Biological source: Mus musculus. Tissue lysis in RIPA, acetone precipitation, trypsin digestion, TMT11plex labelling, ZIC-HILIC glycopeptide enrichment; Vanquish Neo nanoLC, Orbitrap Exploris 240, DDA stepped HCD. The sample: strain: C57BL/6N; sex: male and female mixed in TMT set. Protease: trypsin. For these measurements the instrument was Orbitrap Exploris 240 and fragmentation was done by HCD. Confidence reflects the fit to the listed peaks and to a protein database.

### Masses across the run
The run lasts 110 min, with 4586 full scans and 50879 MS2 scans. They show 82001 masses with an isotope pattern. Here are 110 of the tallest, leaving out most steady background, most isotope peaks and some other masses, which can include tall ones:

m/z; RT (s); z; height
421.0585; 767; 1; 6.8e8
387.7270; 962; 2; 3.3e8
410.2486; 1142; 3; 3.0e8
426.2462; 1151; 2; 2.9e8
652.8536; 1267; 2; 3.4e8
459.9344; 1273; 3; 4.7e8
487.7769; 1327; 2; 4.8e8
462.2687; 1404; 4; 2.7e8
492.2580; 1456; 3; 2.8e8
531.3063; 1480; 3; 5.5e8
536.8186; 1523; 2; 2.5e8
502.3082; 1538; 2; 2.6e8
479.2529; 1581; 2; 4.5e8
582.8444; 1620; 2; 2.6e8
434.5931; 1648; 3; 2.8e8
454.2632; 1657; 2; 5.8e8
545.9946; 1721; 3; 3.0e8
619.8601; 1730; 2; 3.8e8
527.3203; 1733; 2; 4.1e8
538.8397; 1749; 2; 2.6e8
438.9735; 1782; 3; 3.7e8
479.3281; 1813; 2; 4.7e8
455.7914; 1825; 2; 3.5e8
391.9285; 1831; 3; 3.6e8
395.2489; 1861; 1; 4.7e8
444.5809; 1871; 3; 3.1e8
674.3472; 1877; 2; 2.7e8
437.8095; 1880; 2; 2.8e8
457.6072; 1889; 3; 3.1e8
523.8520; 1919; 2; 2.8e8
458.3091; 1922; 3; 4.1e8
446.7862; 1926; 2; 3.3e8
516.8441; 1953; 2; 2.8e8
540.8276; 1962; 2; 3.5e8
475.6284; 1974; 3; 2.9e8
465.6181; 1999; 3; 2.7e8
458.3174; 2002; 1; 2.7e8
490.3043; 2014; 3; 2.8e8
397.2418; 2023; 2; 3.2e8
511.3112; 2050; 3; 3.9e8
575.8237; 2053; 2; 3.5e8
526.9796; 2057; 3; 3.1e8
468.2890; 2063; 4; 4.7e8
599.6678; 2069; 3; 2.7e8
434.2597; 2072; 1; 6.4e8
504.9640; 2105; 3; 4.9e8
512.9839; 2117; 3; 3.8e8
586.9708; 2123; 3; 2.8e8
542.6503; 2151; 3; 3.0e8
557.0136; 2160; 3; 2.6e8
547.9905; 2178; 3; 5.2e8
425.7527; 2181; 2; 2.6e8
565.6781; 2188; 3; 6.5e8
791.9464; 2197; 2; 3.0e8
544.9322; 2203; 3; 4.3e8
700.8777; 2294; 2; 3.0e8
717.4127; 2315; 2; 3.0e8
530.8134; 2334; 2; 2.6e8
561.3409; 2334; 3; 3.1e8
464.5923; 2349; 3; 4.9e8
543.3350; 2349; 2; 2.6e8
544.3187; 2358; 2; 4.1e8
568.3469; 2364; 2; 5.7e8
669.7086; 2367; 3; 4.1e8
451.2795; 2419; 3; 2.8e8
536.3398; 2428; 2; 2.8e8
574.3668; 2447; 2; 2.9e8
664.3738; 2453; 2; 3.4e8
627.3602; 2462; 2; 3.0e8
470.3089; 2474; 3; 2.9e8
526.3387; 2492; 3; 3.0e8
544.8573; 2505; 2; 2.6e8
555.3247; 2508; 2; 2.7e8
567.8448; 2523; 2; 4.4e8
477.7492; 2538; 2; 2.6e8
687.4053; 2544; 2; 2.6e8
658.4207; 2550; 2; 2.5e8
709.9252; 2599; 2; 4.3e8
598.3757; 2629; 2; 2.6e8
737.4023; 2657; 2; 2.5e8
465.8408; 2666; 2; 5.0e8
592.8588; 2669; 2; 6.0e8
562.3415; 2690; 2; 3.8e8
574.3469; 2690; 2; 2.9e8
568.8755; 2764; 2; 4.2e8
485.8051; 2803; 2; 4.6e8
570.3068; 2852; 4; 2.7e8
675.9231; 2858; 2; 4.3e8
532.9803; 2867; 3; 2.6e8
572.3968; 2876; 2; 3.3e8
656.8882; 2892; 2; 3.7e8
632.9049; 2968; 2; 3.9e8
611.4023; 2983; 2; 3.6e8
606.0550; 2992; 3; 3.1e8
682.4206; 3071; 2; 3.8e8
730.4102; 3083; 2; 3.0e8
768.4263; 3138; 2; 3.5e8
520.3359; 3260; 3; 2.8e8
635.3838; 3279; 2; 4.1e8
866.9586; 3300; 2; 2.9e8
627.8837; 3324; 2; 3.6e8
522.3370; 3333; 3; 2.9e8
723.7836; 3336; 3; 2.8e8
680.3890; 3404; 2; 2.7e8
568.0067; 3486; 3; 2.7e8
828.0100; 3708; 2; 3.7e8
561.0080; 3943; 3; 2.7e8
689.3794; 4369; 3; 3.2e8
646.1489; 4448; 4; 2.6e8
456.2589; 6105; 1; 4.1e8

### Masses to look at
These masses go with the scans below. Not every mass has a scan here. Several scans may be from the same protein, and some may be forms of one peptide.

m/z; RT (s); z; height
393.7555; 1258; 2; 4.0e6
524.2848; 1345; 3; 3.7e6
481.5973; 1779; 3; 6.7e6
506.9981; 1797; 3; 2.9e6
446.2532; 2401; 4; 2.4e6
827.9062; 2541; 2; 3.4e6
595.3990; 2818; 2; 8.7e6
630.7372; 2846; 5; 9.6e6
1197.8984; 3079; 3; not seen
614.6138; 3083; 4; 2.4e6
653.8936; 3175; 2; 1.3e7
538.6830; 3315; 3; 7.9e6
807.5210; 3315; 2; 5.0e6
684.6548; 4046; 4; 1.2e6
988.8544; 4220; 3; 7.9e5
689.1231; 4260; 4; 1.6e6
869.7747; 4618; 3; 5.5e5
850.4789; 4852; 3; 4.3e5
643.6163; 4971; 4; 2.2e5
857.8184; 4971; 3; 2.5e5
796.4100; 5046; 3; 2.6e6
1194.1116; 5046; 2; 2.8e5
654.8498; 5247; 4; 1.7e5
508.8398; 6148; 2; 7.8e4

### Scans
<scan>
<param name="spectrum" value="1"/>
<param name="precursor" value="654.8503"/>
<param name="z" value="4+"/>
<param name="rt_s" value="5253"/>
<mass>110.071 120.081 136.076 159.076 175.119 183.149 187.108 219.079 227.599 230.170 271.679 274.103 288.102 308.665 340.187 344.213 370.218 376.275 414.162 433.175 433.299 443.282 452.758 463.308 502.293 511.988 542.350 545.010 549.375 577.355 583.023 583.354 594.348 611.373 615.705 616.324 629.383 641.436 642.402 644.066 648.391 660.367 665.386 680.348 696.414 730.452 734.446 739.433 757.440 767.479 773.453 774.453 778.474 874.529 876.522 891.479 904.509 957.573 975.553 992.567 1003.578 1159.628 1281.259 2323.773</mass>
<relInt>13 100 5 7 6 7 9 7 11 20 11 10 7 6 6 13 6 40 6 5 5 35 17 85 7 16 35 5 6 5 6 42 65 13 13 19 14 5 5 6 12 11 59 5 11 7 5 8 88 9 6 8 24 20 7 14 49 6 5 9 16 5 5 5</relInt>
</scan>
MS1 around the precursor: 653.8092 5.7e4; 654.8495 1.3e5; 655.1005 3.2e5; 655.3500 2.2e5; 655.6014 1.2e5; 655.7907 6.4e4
Peak identities: 120.081: immonium F; 159.076: int(SA); 187.108: int(VS); 219.079: int(SM); 230.170: intact tag; 274.103: int(SAD); 344.213: b1; 376.275: y1; 443.282: b2; 463.308: y2; 542.350: b3; 594.348: y3; 611.373: b4-H2O; 629.383: b4; 665.386: y4; 739.433: b5-H2O; 757.440: b5; 778.474: y5; 904.509: b6; 992.567: y7; 1003.578: b7; 1159.628: b9-H2O
Call: [TMT6plex]-NVVSQFVSSMSASADVLAMSK[TMT6plex]
How sure: 0.99

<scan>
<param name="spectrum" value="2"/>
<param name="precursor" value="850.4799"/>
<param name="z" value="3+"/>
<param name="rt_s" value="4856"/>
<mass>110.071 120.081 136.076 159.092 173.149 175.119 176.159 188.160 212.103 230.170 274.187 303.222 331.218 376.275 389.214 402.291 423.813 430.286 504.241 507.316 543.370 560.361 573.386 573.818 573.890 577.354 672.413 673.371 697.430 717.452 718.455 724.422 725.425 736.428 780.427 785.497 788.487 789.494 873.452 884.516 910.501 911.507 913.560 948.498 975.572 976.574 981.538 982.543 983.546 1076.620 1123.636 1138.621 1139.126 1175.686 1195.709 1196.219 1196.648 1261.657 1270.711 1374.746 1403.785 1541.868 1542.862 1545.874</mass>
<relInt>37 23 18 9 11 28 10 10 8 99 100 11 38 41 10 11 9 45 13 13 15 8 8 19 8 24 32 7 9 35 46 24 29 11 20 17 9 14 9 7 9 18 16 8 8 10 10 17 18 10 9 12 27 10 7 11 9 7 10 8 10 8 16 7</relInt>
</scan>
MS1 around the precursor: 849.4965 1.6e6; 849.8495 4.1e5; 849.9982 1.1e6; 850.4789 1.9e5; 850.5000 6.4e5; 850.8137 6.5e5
Peak identities: 136.076: immonium Y; 175.119: y1; 230.170: intact tag; 274.187: y2; 303.222: a1; 331.218: b1; 389.214: y3; 402.291: a2; 430.286: b2; 504.241: y4; 543.370: b3; 573.818: y8++; 672.413: b4; 785.497: b5; 913.560: b6; 1076.620: b7; 1138.621: b16++; 1139.126: b16++ M+1; 1175.686: b8; 1261.657: y9; 1374.746: y10; 1403.785: b10
Call: [TMT6plex]-TVLELQYVLDK[TMT6plex]LGDDDVR
How sure: 0.99
Further peaks fit a co-eluting peptide: [TMT6plex]-TVFFWAPIMK[TMT6plex] (2+), giving 376.275: y1; 507.316: y2; 577.354: b3; 717.452: y4; 724.422: b4; 788.487: y5; 910.501: b5; 981.538: b6

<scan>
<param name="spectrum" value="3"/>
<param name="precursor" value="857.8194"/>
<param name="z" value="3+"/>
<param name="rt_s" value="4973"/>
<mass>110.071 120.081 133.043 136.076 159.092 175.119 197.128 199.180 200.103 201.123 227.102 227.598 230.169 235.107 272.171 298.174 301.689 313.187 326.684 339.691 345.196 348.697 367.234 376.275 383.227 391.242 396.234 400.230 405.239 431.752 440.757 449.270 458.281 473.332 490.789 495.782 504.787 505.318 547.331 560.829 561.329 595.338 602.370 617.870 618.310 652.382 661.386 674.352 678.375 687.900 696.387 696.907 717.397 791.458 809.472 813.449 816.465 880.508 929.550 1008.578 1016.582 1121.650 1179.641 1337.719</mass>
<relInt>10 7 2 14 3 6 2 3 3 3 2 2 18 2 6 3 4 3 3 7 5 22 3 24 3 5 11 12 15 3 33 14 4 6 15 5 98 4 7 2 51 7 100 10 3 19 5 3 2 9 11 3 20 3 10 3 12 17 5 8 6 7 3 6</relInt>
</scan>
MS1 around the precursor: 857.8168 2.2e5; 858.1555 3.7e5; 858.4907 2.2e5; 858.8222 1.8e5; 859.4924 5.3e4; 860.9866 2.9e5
Peak identities: 110.071: immonium H; 136.076: immonium Y; 200.103: int(AQ); 201.123: int(IS); 227.102: int(PE); 230.169: intact tag; 235.107: int(AY); 298.174: b3++; 301.689: y3++; 313.187: int(LAQ); 339.691: b4-H2O++; 345.196: b1; 348.697: b4++; 376.275: y1; 396.234: b5-H2O++; 405.239: b5++; 431.752: b6-H2O++; 440.757: b6++; 458.281: b2; 495.782: b7-H2O++; 504.787: b7++; 505.318: y2; 561.329: b8++; 595.338: b3; 602.370: y3; 617.870: b9++; 652.382: b10-H2O++; 661.386: b10++; 678.375: b4-H2O; 687.900: b11-H2O++; 696.387: b4; 696.907: b11++; 717.397: y4; 791.458: b5-H2O; 809.472: b5; 816.465: y5; 880.508: b6; 929.550: y6; 1016.582: y7; 1121.650: b8; 1179.641: y8; 1337.719: y10
Call: [TMT6plex]-DIHTLAQLISAYSLVDPEK[TMT6plex]
How sure: 0.99

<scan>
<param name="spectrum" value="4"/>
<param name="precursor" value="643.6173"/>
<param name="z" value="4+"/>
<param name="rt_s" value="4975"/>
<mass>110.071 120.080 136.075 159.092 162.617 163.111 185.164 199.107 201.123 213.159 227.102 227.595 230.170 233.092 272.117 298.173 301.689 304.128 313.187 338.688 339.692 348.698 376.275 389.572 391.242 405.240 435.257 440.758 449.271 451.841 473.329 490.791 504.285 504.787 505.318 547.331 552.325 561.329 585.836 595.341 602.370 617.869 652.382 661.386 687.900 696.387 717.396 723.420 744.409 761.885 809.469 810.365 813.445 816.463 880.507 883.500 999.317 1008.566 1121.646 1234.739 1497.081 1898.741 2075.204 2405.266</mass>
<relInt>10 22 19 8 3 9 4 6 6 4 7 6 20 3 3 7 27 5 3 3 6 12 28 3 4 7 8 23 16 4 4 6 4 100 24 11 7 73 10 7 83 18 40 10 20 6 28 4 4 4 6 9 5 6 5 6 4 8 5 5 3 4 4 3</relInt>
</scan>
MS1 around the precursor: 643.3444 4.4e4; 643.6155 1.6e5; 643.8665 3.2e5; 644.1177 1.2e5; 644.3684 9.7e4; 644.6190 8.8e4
Same neutral mass as scan 3, at another charge and at about the same time. The peaks in common include scan 3's b9++, b10++, y1, y2, y3, y3++, y4 and y5.
Peak identities: 110.071: immonium H; 136.075: immonium Y; 185.164: int(LV-CO); 199.107: int(PE-CO); 201.123: int(IS); 213.159: int(LV); 227.102: int(PE); 230.170: intact tag; 298.173: b3++; 301.689: y3++; 313.187: int(LAQ); 339.692: b4-H2O++; 348.698: b4++; 376.275: y1; 405.240: b5++; 440.758: b6++; 504.787: b7++; 505.318: y2; 552.325: b8-H2O++; 561.329: b8++; 595.341: b3; 602.370: y3; 617.869: b9++; 652.382: b10-H2O++; 661.386: b10++; 687.900: b11-H2O++; 696.387: b4; 717.396: y4; 809.469: b5; 813.445: b13-NH3++; 816.463: y5; 880.507: b6; 1008.566: b7; 1121.646: b8; 1234.739: b9
Call: [TMT6plex]-DIHTLAQLISAYSLVDPEK[TMT6plex]
How sure: 0.99

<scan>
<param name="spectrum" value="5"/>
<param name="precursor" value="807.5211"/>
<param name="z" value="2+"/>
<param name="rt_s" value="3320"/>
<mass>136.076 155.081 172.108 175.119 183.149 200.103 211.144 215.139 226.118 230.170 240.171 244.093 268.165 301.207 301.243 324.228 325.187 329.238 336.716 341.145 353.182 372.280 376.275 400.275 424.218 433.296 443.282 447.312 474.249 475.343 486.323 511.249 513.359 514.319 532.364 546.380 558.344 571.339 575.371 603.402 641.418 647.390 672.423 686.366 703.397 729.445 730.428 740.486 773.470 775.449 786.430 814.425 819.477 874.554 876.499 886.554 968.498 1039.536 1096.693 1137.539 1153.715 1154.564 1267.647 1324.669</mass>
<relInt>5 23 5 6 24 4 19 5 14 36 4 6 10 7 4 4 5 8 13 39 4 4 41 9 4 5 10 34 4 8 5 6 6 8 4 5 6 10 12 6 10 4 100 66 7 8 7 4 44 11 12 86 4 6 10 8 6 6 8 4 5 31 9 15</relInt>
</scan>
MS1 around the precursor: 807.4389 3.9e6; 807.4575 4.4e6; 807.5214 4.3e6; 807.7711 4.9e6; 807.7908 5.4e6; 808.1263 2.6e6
Peak identities: 230.170: intact tag; 301.207: b1; 372.280: a2; 376.275: y1; 400.275: b2; 447.312: y2; 513.359: b3; 546.380: y3; 641.418: b4; 740.486: b5; 874.554: y6
Call: [TMT6plex]-AVIQVSQIVAK[TMT6plex]
How sure: 0.90
Further peaks fit a co-eluting peptide: [TMT6plex]-VNAGDQPGADLGPLITPQAK[TMT6plex] (3+), giving 443.282: b2; 514.319: b3; 571.339: b4; 575.371: y3; 672.423: y4; 686.366: b5; 773.470: y5; 814.425: b6; 886.554: y6; 968.498: b8; 1039.536: b9; 1096.693: y8; 1153.715: y9; 1154.564: b10; 1267.647: b11; 1324.669: b12

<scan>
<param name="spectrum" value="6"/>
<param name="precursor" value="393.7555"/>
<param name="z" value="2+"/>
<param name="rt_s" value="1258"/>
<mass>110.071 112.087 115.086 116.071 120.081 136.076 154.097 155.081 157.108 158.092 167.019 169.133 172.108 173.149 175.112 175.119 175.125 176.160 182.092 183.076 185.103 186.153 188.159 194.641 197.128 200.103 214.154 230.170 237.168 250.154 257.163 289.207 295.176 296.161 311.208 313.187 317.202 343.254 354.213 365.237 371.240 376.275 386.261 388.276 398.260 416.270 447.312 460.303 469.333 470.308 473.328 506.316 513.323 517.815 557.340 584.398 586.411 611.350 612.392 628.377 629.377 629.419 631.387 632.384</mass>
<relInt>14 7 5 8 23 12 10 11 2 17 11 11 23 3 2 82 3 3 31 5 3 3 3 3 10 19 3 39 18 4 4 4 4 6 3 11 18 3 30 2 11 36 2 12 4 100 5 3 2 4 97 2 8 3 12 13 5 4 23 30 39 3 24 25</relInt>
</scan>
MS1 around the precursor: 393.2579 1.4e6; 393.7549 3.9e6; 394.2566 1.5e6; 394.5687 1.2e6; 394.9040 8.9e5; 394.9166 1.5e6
Peak identities: no assignments
Call: no reliable match

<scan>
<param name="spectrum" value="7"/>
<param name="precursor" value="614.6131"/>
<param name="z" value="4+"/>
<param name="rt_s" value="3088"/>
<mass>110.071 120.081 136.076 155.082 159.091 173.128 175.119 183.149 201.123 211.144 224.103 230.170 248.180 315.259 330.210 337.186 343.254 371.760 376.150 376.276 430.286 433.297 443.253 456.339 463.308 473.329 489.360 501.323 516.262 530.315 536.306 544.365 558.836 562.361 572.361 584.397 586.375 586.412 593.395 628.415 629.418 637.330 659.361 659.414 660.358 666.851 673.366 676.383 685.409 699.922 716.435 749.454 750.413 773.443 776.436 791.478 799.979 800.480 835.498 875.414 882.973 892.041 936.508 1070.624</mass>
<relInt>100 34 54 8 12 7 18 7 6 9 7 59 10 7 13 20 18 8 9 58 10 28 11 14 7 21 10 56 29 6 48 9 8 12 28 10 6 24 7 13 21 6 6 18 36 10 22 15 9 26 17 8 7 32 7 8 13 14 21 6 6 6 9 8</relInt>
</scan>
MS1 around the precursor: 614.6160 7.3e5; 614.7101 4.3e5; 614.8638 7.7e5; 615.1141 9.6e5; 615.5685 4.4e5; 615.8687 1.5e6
Peak identities: 110.071: immonium H; 230.170: intact tag; 315.259: a1; 337.186: y3++; 343.254: b1; 376.276: y1; 456.339: b2; 536.306: y2; 584.397: b3; 673.366: y3; 699.922: b8++; 749.454: b9++; 799.979: b10++; 800.480: b10++ M+1; 835.498: b11++; 892.041: b12++
Call: [TMT6plex]-ILQINK[TMT6plex]DDVTALHC[Carbamidomethyl]K[TMT6plex]
How sure: 0.99

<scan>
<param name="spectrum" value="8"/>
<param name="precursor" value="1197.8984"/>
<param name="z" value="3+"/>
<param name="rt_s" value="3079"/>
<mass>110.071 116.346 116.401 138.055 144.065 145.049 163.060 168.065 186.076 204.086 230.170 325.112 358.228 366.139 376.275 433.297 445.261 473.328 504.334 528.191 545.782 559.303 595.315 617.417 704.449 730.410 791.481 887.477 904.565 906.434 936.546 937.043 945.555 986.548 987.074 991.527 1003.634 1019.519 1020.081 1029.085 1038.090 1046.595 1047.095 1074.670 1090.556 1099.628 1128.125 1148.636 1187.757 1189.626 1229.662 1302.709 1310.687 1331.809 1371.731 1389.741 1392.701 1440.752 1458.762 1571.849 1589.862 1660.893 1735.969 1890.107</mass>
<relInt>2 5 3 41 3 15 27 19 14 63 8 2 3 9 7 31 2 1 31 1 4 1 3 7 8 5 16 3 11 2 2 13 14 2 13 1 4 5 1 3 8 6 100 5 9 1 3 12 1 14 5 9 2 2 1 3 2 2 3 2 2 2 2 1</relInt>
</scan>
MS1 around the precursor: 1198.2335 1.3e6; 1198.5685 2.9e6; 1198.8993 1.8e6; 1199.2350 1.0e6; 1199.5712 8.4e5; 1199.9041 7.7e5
Peak identities: 110.071: immonium H; 230.170: intact tag; 376.275: y1
Call: [TMT6plex]-NLGGLETEDDYGYQGHVQTC[Carbamidomethyl]NFSAQMAK[TMT6plex]
How sure: 0.60
Other possibilities: [TMT6plex]-PLPAC[Carbamidomethyl]QEK[TMT6plex]DYHFEYTEC[Carbamidomethyl]DSTGSRWR via the M+1 peak, probability 0.10
Another sequence also explains some of the peaks.

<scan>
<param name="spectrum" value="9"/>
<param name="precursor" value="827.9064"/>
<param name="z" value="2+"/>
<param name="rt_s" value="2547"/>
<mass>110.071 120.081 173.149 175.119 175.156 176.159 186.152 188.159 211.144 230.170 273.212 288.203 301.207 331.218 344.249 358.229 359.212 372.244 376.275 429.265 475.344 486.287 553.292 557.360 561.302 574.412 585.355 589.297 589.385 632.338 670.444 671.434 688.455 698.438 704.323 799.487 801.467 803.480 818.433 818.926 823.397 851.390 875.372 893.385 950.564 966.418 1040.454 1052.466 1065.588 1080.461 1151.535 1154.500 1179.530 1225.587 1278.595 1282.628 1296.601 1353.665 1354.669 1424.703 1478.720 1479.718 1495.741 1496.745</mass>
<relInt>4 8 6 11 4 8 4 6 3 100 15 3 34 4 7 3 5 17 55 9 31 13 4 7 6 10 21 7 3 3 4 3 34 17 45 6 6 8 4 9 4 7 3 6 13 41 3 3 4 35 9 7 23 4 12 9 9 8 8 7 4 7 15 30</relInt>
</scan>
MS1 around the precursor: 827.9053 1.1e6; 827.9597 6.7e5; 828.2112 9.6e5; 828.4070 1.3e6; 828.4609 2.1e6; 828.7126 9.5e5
Peak identities: 120.081: immonium F; 175.119: y1; 230.170: intact tag; 288.203: y2; 331.218: a1; 359.212: b1; 875.372: b6-H2O; 893.385: b6; 1040.454: b7; 1154.500: b8; 1278.595: y11-H2O; 1296.601: y11
Call: [TMT6plex]-EAC[Carbamidomethyl]DTSFNVNLR
How sure: 0.90

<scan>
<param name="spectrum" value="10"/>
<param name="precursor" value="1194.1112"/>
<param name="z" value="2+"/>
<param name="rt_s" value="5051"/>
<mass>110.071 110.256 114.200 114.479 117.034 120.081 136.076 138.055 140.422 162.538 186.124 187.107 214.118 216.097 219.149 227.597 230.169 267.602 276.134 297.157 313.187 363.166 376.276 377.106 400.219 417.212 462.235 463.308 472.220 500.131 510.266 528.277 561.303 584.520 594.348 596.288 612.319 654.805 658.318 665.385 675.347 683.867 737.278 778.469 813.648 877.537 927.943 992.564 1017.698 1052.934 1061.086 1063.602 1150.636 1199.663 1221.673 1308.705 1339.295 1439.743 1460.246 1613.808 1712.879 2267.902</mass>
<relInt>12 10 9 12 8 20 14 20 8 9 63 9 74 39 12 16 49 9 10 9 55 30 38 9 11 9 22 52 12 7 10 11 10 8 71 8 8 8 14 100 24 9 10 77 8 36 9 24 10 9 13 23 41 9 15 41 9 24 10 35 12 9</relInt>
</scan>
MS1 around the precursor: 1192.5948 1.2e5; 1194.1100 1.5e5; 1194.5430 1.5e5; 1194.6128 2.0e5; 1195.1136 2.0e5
Against scan 1, the neutral mass is about 229.16 Da lighter. Shared peaks include that scan's y1, y2, y3, y4, y5 and y7. Shifted by that mass: scan 1's b2 to 214.118, b3 to 313.187, b4 to 400.219, b5 to 528.277, b6 to 675.347.
Peak identities: 120.081: immonium F; 186.124: a2; 187.107: int(VS); 214.118: b2; 216.097: int(SQ); 230.169: intact tag; 276.134: int(QF); 313.187: b3; 363.166: int(SQF); 376.276: y1; 400.219: b4; 462.235: int(VSQF); 463.308: y2; 510.266: b5-H2O; 528.277: b5; 594.348: y3; 658.318: b6-NH3; 665.385: y4; 675.347: b6; 778.469: y5; 877.537: y6; 992.564: y7; 1063.602: y8; 1150.636: y9; 1221.673: y10; 1308.705: y11; 1439.743: y12; 1613.808: y14; 1712.879: y15
Call: NVVSQFVSSMSASADVLAMSK[TMT6plex]
How sure: 0.99

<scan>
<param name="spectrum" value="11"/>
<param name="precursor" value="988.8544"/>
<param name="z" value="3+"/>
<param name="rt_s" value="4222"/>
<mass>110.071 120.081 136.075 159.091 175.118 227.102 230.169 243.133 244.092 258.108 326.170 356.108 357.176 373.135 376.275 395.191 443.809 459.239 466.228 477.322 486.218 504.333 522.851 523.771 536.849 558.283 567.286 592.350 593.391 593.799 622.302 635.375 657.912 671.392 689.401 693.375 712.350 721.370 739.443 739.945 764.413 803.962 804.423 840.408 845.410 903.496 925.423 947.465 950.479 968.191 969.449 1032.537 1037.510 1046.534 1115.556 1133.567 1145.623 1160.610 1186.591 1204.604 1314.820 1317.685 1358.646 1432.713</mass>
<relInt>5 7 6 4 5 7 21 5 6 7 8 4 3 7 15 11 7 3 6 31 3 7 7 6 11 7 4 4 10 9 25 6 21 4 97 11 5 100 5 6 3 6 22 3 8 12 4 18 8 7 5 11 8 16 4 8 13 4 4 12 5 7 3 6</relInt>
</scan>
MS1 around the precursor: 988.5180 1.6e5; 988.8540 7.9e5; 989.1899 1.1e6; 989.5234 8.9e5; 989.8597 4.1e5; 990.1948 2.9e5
Peak identities: 120.081: immonium F; 136.075: immonium Y; 159.091: immonium W; 230.169: intact tag; 376.275: y1; 443.809: b4++; 504.333: y2; 536.849: b5++; 593.391: b6++; 635.375: y3; 657.912: b7++; 739.443: b8++; 739.945: b8++ M+1; 764.413: y4; 803.962: b9++; 950.479: y6; 1037.510: y7; 1314.820: b7; 1358.646: y10
Call: [TMT6plex]-K[TMT6plex]IVSWLEYESSFSGEEMQK[TMT6plex]
How sure: 0.99

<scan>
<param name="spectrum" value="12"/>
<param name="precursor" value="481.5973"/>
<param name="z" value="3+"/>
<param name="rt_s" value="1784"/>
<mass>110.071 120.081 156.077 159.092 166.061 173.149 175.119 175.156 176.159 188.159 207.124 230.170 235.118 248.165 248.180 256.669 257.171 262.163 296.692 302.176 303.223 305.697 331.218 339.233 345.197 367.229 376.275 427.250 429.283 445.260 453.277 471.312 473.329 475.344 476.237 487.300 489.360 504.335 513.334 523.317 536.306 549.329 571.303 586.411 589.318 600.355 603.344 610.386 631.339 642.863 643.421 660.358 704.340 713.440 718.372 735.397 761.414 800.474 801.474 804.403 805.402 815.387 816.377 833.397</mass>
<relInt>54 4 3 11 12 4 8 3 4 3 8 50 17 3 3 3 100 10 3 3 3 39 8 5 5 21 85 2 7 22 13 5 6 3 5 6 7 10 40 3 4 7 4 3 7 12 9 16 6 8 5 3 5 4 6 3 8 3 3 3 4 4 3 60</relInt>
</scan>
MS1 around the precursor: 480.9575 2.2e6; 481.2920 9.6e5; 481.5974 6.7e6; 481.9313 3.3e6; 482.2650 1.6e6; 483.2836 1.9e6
Peak identities: 110.071: immonium H; 159.092: immonium W; 207.124: int(PH-CO); 230.170: intact tag; 235.118: int(PH); 257.171: y2++; 303.223: a1; 305.697: y3++; 331.218: b1; 376.275: y1; 427.250: b2-H2O; 445.260: b2; 513.334: y2; 603.344: a3; 610.386: y3; 631.339: b3; 718.372: b4; 805.402: a5; 815.387: b5-H2O; 816.377: b5-NH3; 833.397: b5
Call: [TMT6plex]-TNWSDPHK[TMT6plex]
How sure: 0.99

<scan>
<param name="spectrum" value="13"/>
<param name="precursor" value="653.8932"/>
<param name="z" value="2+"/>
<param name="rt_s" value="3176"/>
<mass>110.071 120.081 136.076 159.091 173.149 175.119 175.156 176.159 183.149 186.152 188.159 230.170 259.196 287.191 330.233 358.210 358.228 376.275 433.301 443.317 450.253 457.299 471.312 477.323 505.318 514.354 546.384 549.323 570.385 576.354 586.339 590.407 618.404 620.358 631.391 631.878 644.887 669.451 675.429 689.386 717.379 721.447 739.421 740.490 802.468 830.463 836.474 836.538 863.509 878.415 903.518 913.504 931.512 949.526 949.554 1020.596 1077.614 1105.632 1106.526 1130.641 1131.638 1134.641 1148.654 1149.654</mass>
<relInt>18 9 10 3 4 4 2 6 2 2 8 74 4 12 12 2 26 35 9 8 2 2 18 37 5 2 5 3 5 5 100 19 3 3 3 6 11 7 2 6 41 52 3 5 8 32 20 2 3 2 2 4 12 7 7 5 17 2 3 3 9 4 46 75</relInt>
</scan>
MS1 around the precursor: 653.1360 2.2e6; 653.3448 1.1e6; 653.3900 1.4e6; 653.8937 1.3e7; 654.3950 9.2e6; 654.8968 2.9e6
Peak identities: 230.170: intact tag; 259.196: a1; 287.191: b1; 330.233: a2; 358.228: b2; 376.275: y1; 443.317: a3; 471.312: b3; 477.323: y2; 586.339: b4; 590.407: y3; 644.887: precursor-H2O++; 689.386: a5; 717.379: b5; 721.447: y4; 802.468: a6; 830.463: b6; 836.474: y5; 903.518: a7; 913.504: b7-H2O; 931.512: b7; 949.554: y6; 1020.596: y7
Call: [TMT6plex]-GALDMLTK[TMT6plex]
How sure: 0.99

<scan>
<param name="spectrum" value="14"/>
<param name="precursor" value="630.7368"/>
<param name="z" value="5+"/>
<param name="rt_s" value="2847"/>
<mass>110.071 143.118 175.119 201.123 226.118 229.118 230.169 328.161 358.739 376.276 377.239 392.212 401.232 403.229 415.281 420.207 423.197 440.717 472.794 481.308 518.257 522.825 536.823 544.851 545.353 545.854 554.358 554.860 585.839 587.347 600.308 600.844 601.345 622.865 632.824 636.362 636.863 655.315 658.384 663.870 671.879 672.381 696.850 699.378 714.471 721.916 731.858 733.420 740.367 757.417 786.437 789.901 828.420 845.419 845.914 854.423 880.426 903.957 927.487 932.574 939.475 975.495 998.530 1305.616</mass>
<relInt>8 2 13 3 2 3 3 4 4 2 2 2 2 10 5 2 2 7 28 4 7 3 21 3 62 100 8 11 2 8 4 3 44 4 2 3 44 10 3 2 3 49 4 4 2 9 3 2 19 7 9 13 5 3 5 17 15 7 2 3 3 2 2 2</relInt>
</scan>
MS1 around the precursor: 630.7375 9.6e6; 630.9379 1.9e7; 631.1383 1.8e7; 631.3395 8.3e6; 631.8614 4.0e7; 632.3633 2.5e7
Peak identities: 110.071: immonium H; 175.119: y1; 201.123: int(ID-CO); 226.118: int(PQ); 229.118: int(ID); 230.169: intact tag; 328.161: y5++; 358.739: b2++; 403.229: y3; 415.281: b3++; 440.717: y7++; 472.794: b4++; 518.257: y4; 536.823: b5++; 601.345: b6++; 632.824: y10++; 636.863: b7++; 655.315: y5; 663.870: b8-NH3++; 672.381: b8++; 696.850: y11++; 721.916: b9++; 731.858: y12-NH3++; 740.367: y12++; 757.417: b16+++; 786.437: b10++; 789.901: y13++; 845.419: y14-H2O++; 845.914: y14-NH3++; 854.423: y14++; 880.426: y7; 903.957: y15++; 939.475: y16++
Call: [TMT6plex]-K[TMT6plex]EIDQEAAVEVSQLRDPQHDLDR
How sure: 0.99

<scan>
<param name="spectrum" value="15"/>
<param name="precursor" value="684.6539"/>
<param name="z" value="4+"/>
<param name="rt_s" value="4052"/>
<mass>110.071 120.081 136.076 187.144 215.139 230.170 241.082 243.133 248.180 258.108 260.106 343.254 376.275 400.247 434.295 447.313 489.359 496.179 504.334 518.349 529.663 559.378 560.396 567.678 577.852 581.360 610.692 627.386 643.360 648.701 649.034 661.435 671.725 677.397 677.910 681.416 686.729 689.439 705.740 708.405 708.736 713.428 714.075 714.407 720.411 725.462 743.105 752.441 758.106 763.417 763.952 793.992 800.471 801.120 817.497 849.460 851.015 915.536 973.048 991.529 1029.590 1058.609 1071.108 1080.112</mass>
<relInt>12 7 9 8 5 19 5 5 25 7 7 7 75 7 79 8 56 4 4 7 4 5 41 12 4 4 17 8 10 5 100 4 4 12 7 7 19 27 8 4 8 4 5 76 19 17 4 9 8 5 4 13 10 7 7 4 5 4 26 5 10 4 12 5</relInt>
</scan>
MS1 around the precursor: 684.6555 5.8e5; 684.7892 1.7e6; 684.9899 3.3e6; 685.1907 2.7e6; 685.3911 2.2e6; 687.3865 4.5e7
Peak identities: 120.081: immonium F; 136.076: immonium Y; 230.170: intact tag; 376.275: y1; 447.313: y2; 518.349: y3; 577.852: b6++; 627.386: b7++; 677.910: b8++; 681.416: y4; 713.428: b9++; 763.952: b10++; 973.048: y17++
Call: [TMT6plex]-K[TMT6plex]GFSYLVTATTTVGVAYAAK[TMT6plex]
How sure: 0.99

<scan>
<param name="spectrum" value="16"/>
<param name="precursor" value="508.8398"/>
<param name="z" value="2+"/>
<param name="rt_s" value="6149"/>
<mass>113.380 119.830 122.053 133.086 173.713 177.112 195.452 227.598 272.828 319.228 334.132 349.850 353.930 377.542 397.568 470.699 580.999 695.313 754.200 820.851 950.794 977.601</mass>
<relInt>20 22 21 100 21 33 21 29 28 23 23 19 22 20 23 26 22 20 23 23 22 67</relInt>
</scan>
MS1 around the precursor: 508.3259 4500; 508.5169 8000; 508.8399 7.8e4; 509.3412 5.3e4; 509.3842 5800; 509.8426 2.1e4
Peak identities: no assignments
Call: unidentified

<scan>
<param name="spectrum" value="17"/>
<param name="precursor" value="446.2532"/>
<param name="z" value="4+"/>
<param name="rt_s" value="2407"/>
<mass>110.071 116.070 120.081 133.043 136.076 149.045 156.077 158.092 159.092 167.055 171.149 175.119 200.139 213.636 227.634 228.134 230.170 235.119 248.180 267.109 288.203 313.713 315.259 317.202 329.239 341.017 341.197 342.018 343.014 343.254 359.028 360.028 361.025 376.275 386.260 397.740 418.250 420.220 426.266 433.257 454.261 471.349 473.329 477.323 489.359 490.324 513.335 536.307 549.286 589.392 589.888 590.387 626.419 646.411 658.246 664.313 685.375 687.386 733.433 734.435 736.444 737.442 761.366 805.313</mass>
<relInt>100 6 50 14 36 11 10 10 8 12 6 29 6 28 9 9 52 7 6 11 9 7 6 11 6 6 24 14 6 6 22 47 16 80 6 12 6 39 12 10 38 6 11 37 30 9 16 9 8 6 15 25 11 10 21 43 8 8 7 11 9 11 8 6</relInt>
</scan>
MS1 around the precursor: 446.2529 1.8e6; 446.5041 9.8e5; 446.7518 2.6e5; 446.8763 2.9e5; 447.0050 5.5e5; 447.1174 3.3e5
Peak identities: 110.071: immonium H; 133.043: immonium C(cam); 227.634: b2++; 230.170: intact tag; 313.713: y3++; 317.202: b1; 341.197: b4++; 376.275: y1; 397.740: b5++; 426.266: a2; 433.257: b6++; 454.261: b2; 471.349: y2-H2O; 489.359: y2; 626.419: y3
Call: [TMT6plex]-SHLNLAMC[Carbamidomethyl]HLK[TMT6plex]
How sure: 0.99

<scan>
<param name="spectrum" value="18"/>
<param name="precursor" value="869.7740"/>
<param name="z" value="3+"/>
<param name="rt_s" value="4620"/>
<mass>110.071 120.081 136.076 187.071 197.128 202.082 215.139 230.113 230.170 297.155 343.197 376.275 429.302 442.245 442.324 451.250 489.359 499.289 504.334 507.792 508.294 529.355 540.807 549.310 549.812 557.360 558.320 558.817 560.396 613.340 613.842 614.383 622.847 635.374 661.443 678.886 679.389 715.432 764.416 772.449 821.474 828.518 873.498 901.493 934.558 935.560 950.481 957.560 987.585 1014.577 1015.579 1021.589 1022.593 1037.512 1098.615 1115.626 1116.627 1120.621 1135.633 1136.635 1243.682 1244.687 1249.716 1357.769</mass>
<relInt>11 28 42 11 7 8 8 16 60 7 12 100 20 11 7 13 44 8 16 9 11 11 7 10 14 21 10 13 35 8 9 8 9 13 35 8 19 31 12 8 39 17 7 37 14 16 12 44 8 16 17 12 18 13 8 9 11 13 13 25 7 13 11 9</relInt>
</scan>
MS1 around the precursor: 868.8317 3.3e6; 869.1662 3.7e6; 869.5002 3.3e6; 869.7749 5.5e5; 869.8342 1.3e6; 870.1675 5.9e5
Relative to scan 11, the neutral mass is about 357.24 Da lighter. Recurring here: scan 11's y1, y2, y3, y4, y6 and y7. Moved by the same mass: scan 11's b7 to 957.560 (b6 here).
Peak identities: 120.081: immonium F; 136.076: immonium Y; 230.170: intact tag; 376.275: y1; 442.324: b2; 504.334: y2; 529.355: b3; 635.374: y3; 715.432: b4; 764.416: y4; 828.518: b5; 950.481: y6; 957.560: b6; 1037.512: y7; 1120.621: b7
Call: [TMT6plex]-IVSWLEYESSFSGEEMQK[TMT6plex]
How sure: 0.99

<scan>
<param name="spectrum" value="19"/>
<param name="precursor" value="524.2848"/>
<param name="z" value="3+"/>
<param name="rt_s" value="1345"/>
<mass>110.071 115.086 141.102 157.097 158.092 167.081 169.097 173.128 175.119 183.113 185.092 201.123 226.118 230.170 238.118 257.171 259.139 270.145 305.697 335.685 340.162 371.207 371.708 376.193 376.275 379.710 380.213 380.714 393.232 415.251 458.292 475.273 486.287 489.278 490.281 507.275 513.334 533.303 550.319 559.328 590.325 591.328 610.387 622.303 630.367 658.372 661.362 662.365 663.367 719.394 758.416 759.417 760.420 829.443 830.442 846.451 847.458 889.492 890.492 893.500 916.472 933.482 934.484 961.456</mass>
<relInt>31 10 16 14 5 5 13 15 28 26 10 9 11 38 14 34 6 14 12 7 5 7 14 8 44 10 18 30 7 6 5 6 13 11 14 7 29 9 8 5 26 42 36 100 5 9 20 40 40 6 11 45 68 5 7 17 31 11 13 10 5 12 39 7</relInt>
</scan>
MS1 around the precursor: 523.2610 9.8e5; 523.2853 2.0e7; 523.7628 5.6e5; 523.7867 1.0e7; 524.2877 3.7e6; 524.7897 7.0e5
Peak identities: no assignments
Call: unknown

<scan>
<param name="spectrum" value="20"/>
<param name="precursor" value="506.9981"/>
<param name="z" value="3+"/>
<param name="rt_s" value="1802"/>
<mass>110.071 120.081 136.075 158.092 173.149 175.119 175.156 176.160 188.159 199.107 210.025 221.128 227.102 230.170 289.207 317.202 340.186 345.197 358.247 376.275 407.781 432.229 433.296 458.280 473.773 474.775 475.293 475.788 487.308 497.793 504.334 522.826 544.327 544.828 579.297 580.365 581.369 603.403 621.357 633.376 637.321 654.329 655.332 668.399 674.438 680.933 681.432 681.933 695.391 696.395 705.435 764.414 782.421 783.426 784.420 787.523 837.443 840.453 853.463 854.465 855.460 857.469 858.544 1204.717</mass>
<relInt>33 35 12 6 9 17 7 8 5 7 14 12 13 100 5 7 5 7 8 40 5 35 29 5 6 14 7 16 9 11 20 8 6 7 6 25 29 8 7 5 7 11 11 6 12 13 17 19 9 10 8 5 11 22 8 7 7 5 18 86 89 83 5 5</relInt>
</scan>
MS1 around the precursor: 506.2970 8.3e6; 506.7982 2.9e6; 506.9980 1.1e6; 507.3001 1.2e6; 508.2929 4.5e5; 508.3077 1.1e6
Peak identities: 230.170: intact tag; 358.247: b3++; 376.275: y1; 407.781: b4++; 522.826: b6++; 705.435: y4
Call: [TMT6plex]-K[TMT6plex]GAVTEVK[TMT6plex]
How sure: 0.90

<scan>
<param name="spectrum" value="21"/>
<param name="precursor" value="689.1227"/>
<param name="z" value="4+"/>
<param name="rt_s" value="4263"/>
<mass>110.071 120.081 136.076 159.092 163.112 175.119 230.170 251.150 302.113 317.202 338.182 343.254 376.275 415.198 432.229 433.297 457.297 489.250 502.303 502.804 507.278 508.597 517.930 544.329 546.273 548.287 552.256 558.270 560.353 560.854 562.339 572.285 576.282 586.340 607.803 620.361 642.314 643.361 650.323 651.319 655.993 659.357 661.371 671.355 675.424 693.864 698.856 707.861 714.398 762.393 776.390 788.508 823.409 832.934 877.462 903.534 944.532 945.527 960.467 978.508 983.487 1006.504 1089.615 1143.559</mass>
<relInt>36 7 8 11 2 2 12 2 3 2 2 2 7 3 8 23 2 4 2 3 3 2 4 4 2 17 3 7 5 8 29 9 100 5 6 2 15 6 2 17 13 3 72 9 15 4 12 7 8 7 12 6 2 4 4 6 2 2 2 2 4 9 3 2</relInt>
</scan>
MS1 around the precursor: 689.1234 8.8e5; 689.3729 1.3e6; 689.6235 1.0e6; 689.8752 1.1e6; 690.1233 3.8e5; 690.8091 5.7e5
Peak identities: 110.071: immonium H; 136.076: immonium Y; 159.092: immonium W; 230.170: intact tag; 251.150: int(IH); 302.113: int(WD); 338.182: int(SIH); 343.254: b1; 376.275: y1; 415.198: int(LWD); 433.297: y2; 457.297: b2; 517.930: b11+++; 544.329: y3-H2O; 552.256: int(HLWD); 562.339: y3; 572.285: b7++; 586.340: b3; 607.803: b8++; 642.314: b9-H2O++; 651.319: b9++; 655.993: b14+++; 661.371: y9-H2O++; 675.424: y4; 698.856: b10-H2O++; 707.861: b10++; 714.398: b4; 776.390: b11++; 788.508: y5; 832.934: b12++; 877.462: b5; 903.534: y6; 978.508: a6; 983.487: b14++; 1006.504: b6; 1089.615: y7; 1143.559: b7
Call: [TMT6plex]-LNEQYEHASIHLWDLLEGK[TMT6plex]
How sure: 0.99

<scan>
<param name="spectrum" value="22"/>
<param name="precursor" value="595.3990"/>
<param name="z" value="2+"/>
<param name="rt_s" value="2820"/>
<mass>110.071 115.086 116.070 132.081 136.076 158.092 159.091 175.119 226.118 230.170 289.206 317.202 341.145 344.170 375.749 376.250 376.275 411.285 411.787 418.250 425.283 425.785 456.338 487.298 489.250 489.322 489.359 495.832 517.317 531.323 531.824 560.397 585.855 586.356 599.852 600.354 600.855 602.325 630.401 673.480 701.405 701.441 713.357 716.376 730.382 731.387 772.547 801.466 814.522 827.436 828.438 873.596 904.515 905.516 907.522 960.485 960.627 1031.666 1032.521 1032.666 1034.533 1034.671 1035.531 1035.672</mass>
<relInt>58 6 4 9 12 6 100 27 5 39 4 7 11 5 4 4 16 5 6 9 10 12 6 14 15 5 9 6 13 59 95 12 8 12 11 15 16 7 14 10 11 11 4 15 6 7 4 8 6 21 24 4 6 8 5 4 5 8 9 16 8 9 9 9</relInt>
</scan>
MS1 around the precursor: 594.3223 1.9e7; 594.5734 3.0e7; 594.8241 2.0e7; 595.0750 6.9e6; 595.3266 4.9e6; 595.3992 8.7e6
Peak identities: 230.170: intact tag; 289.206: a1; 317.202: b1; 376.275: y1; 418.250: b2; 489.322: a3; 489.359: y2; 517.317: b3; 560.397: y3; 630.401: b4; 673.480: y4; 701.441: b5; 772.547: y5; 814.522: b6; 873.596: y6
Call: [TMT6plex]-STVLALK[TMT6plex]
How sure: 0.90
Further peaks fit a co-eluting peptide: [TMT6plex]-YK[TMT6plex]VPDHWYPQDLQAR (4+), giving 175.119: y1; 487.298: y4; 602.325: y5; 730.382: y6; 827.436: y7

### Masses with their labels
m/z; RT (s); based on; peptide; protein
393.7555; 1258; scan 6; not assigned; -
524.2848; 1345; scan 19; not assigned; -
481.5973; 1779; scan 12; [TMT6plex]-TNWSDPHK[TMT6plex]; Dcxr
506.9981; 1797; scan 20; [TMT6plex]-K[TMT6plex]GAVTEVK[TMT6plex]; Ctsf
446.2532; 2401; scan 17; [TMT6plex]-SHLNLAMC[Carbamidomethyl]HLK[TMT6plex]; Fkbp4
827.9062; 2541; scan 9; [TMT6plex]-EAC[Carbamidomethyl]DTSFNVNLR; Dcxr
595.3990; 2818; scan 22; [TMT6plex]-STVLALK[TMT6plex]; Dcxr
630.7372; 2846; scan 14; [TMT6plex]-K[TMT6plex]EIDQEAAVEVSQLRDPQHDLDR; Uqcrfs1
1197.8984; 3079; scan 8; [TMT6plex]-NLGGLETEDDYGYQGHVQTC[Carbamidomethyl]NFSAQMAK[TMT6plex] (uncertain); Ctsf, if the peptide is right
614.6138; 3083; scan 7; [TMT6plex]-ILQINK[TMT6plex]DDVTALHC[Carbamidomethyl]K[TMT6plex]; Srp72
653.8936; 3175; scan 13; [TMT6plex]-GALDMLTK[TMT6plex]; Dcxr
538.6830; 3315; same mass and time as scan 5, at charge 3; [TMT6plex]-AVIQVSQIVAK[TMT6plex]; Dcxr
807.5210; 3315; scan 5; [TMT6plex]-AVIQVSQIVAK[TMT6plex]; Dcxr
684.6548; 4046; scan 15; [TMT6plex]-K[TMT6plex]GFSYLVTATTTVGVAYAAK[TMT6plex]; Uqcrfs1
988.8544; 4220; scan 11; [TMT6plex]-K[TMT6plex]IVSWLEYESSFSGEEMQK[TMT6plex]; Fkbp4
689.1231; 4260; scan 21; [TMT6plex]-LNEQYEHASIHLWDLLEGK[TMT6plex]; Caprin1
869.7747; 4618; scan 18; [TMT6plex]-IVSWLEYESSFSGEEMQK[TMT6plex]; Fkbp4
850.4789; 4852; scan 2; [TMT6plex]-TVLELQYVLDK[TMT6plex]LGDDDVR; Caprin1
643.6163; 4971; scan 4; [TMT6plex]-DIHTLAQLISAYSLVDPEK[TMT6plex]; Srp72
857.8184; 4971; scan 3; [TMT6plex]-DIHTLAQLISAYSLVDPEK[TMT6plex]; Srp72
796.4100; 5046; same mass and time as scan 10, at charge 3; NVVSQFVSSMSASADVLAMSK[TMT6plex]; Uqcrfs1
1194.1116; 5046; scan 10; NVVSQFVSSMSASADVLAMSK[TMT6plex]; Uqcrfs1
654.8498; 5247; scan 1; [TMT6plex]-NVVSQFVSSMSASADVLAMSK[TMT6plex]; Uqcrfs1
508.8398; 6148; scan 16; not assigned; -

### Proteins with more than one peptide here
- Scans 1, 10, 14 and 15: 3 peptides of Cytochrome b-c1 complex subunit Rieske, mitochondrial (Uqcrfs1, Q9CR68). These scans cover residues 111-151 and 182-204 of its 274 residues.
- Scans 2 and 21: 2 peptides of Caprin-1 (Caprin1, Q60865). These scans cover residues 146-163 and 201-219 of its 707 residues.
- Scans 3, 4 and 7: 2 peptides of Signal recognition particle subunit SRP72 (Srp72, F8VQC1). These scans cover residues 37-51 and 480-498 of its 671 residues.
- Scans 5, 9, 12, 13 and 22: 5 peptides of L-xylulose reductase (Dcxr, Q91X52). These scans cover residues 22-28, 98-120, 154-161 and 189-196 of its 244 residues.
- Scans 11, 17 and 18: 3 peptides of Peptidyl-prolyl cis-trans isomerase FKBP4 (Fkbp4, P30416). These scans cover residues 295-313 and 321-331 of its 458 residues.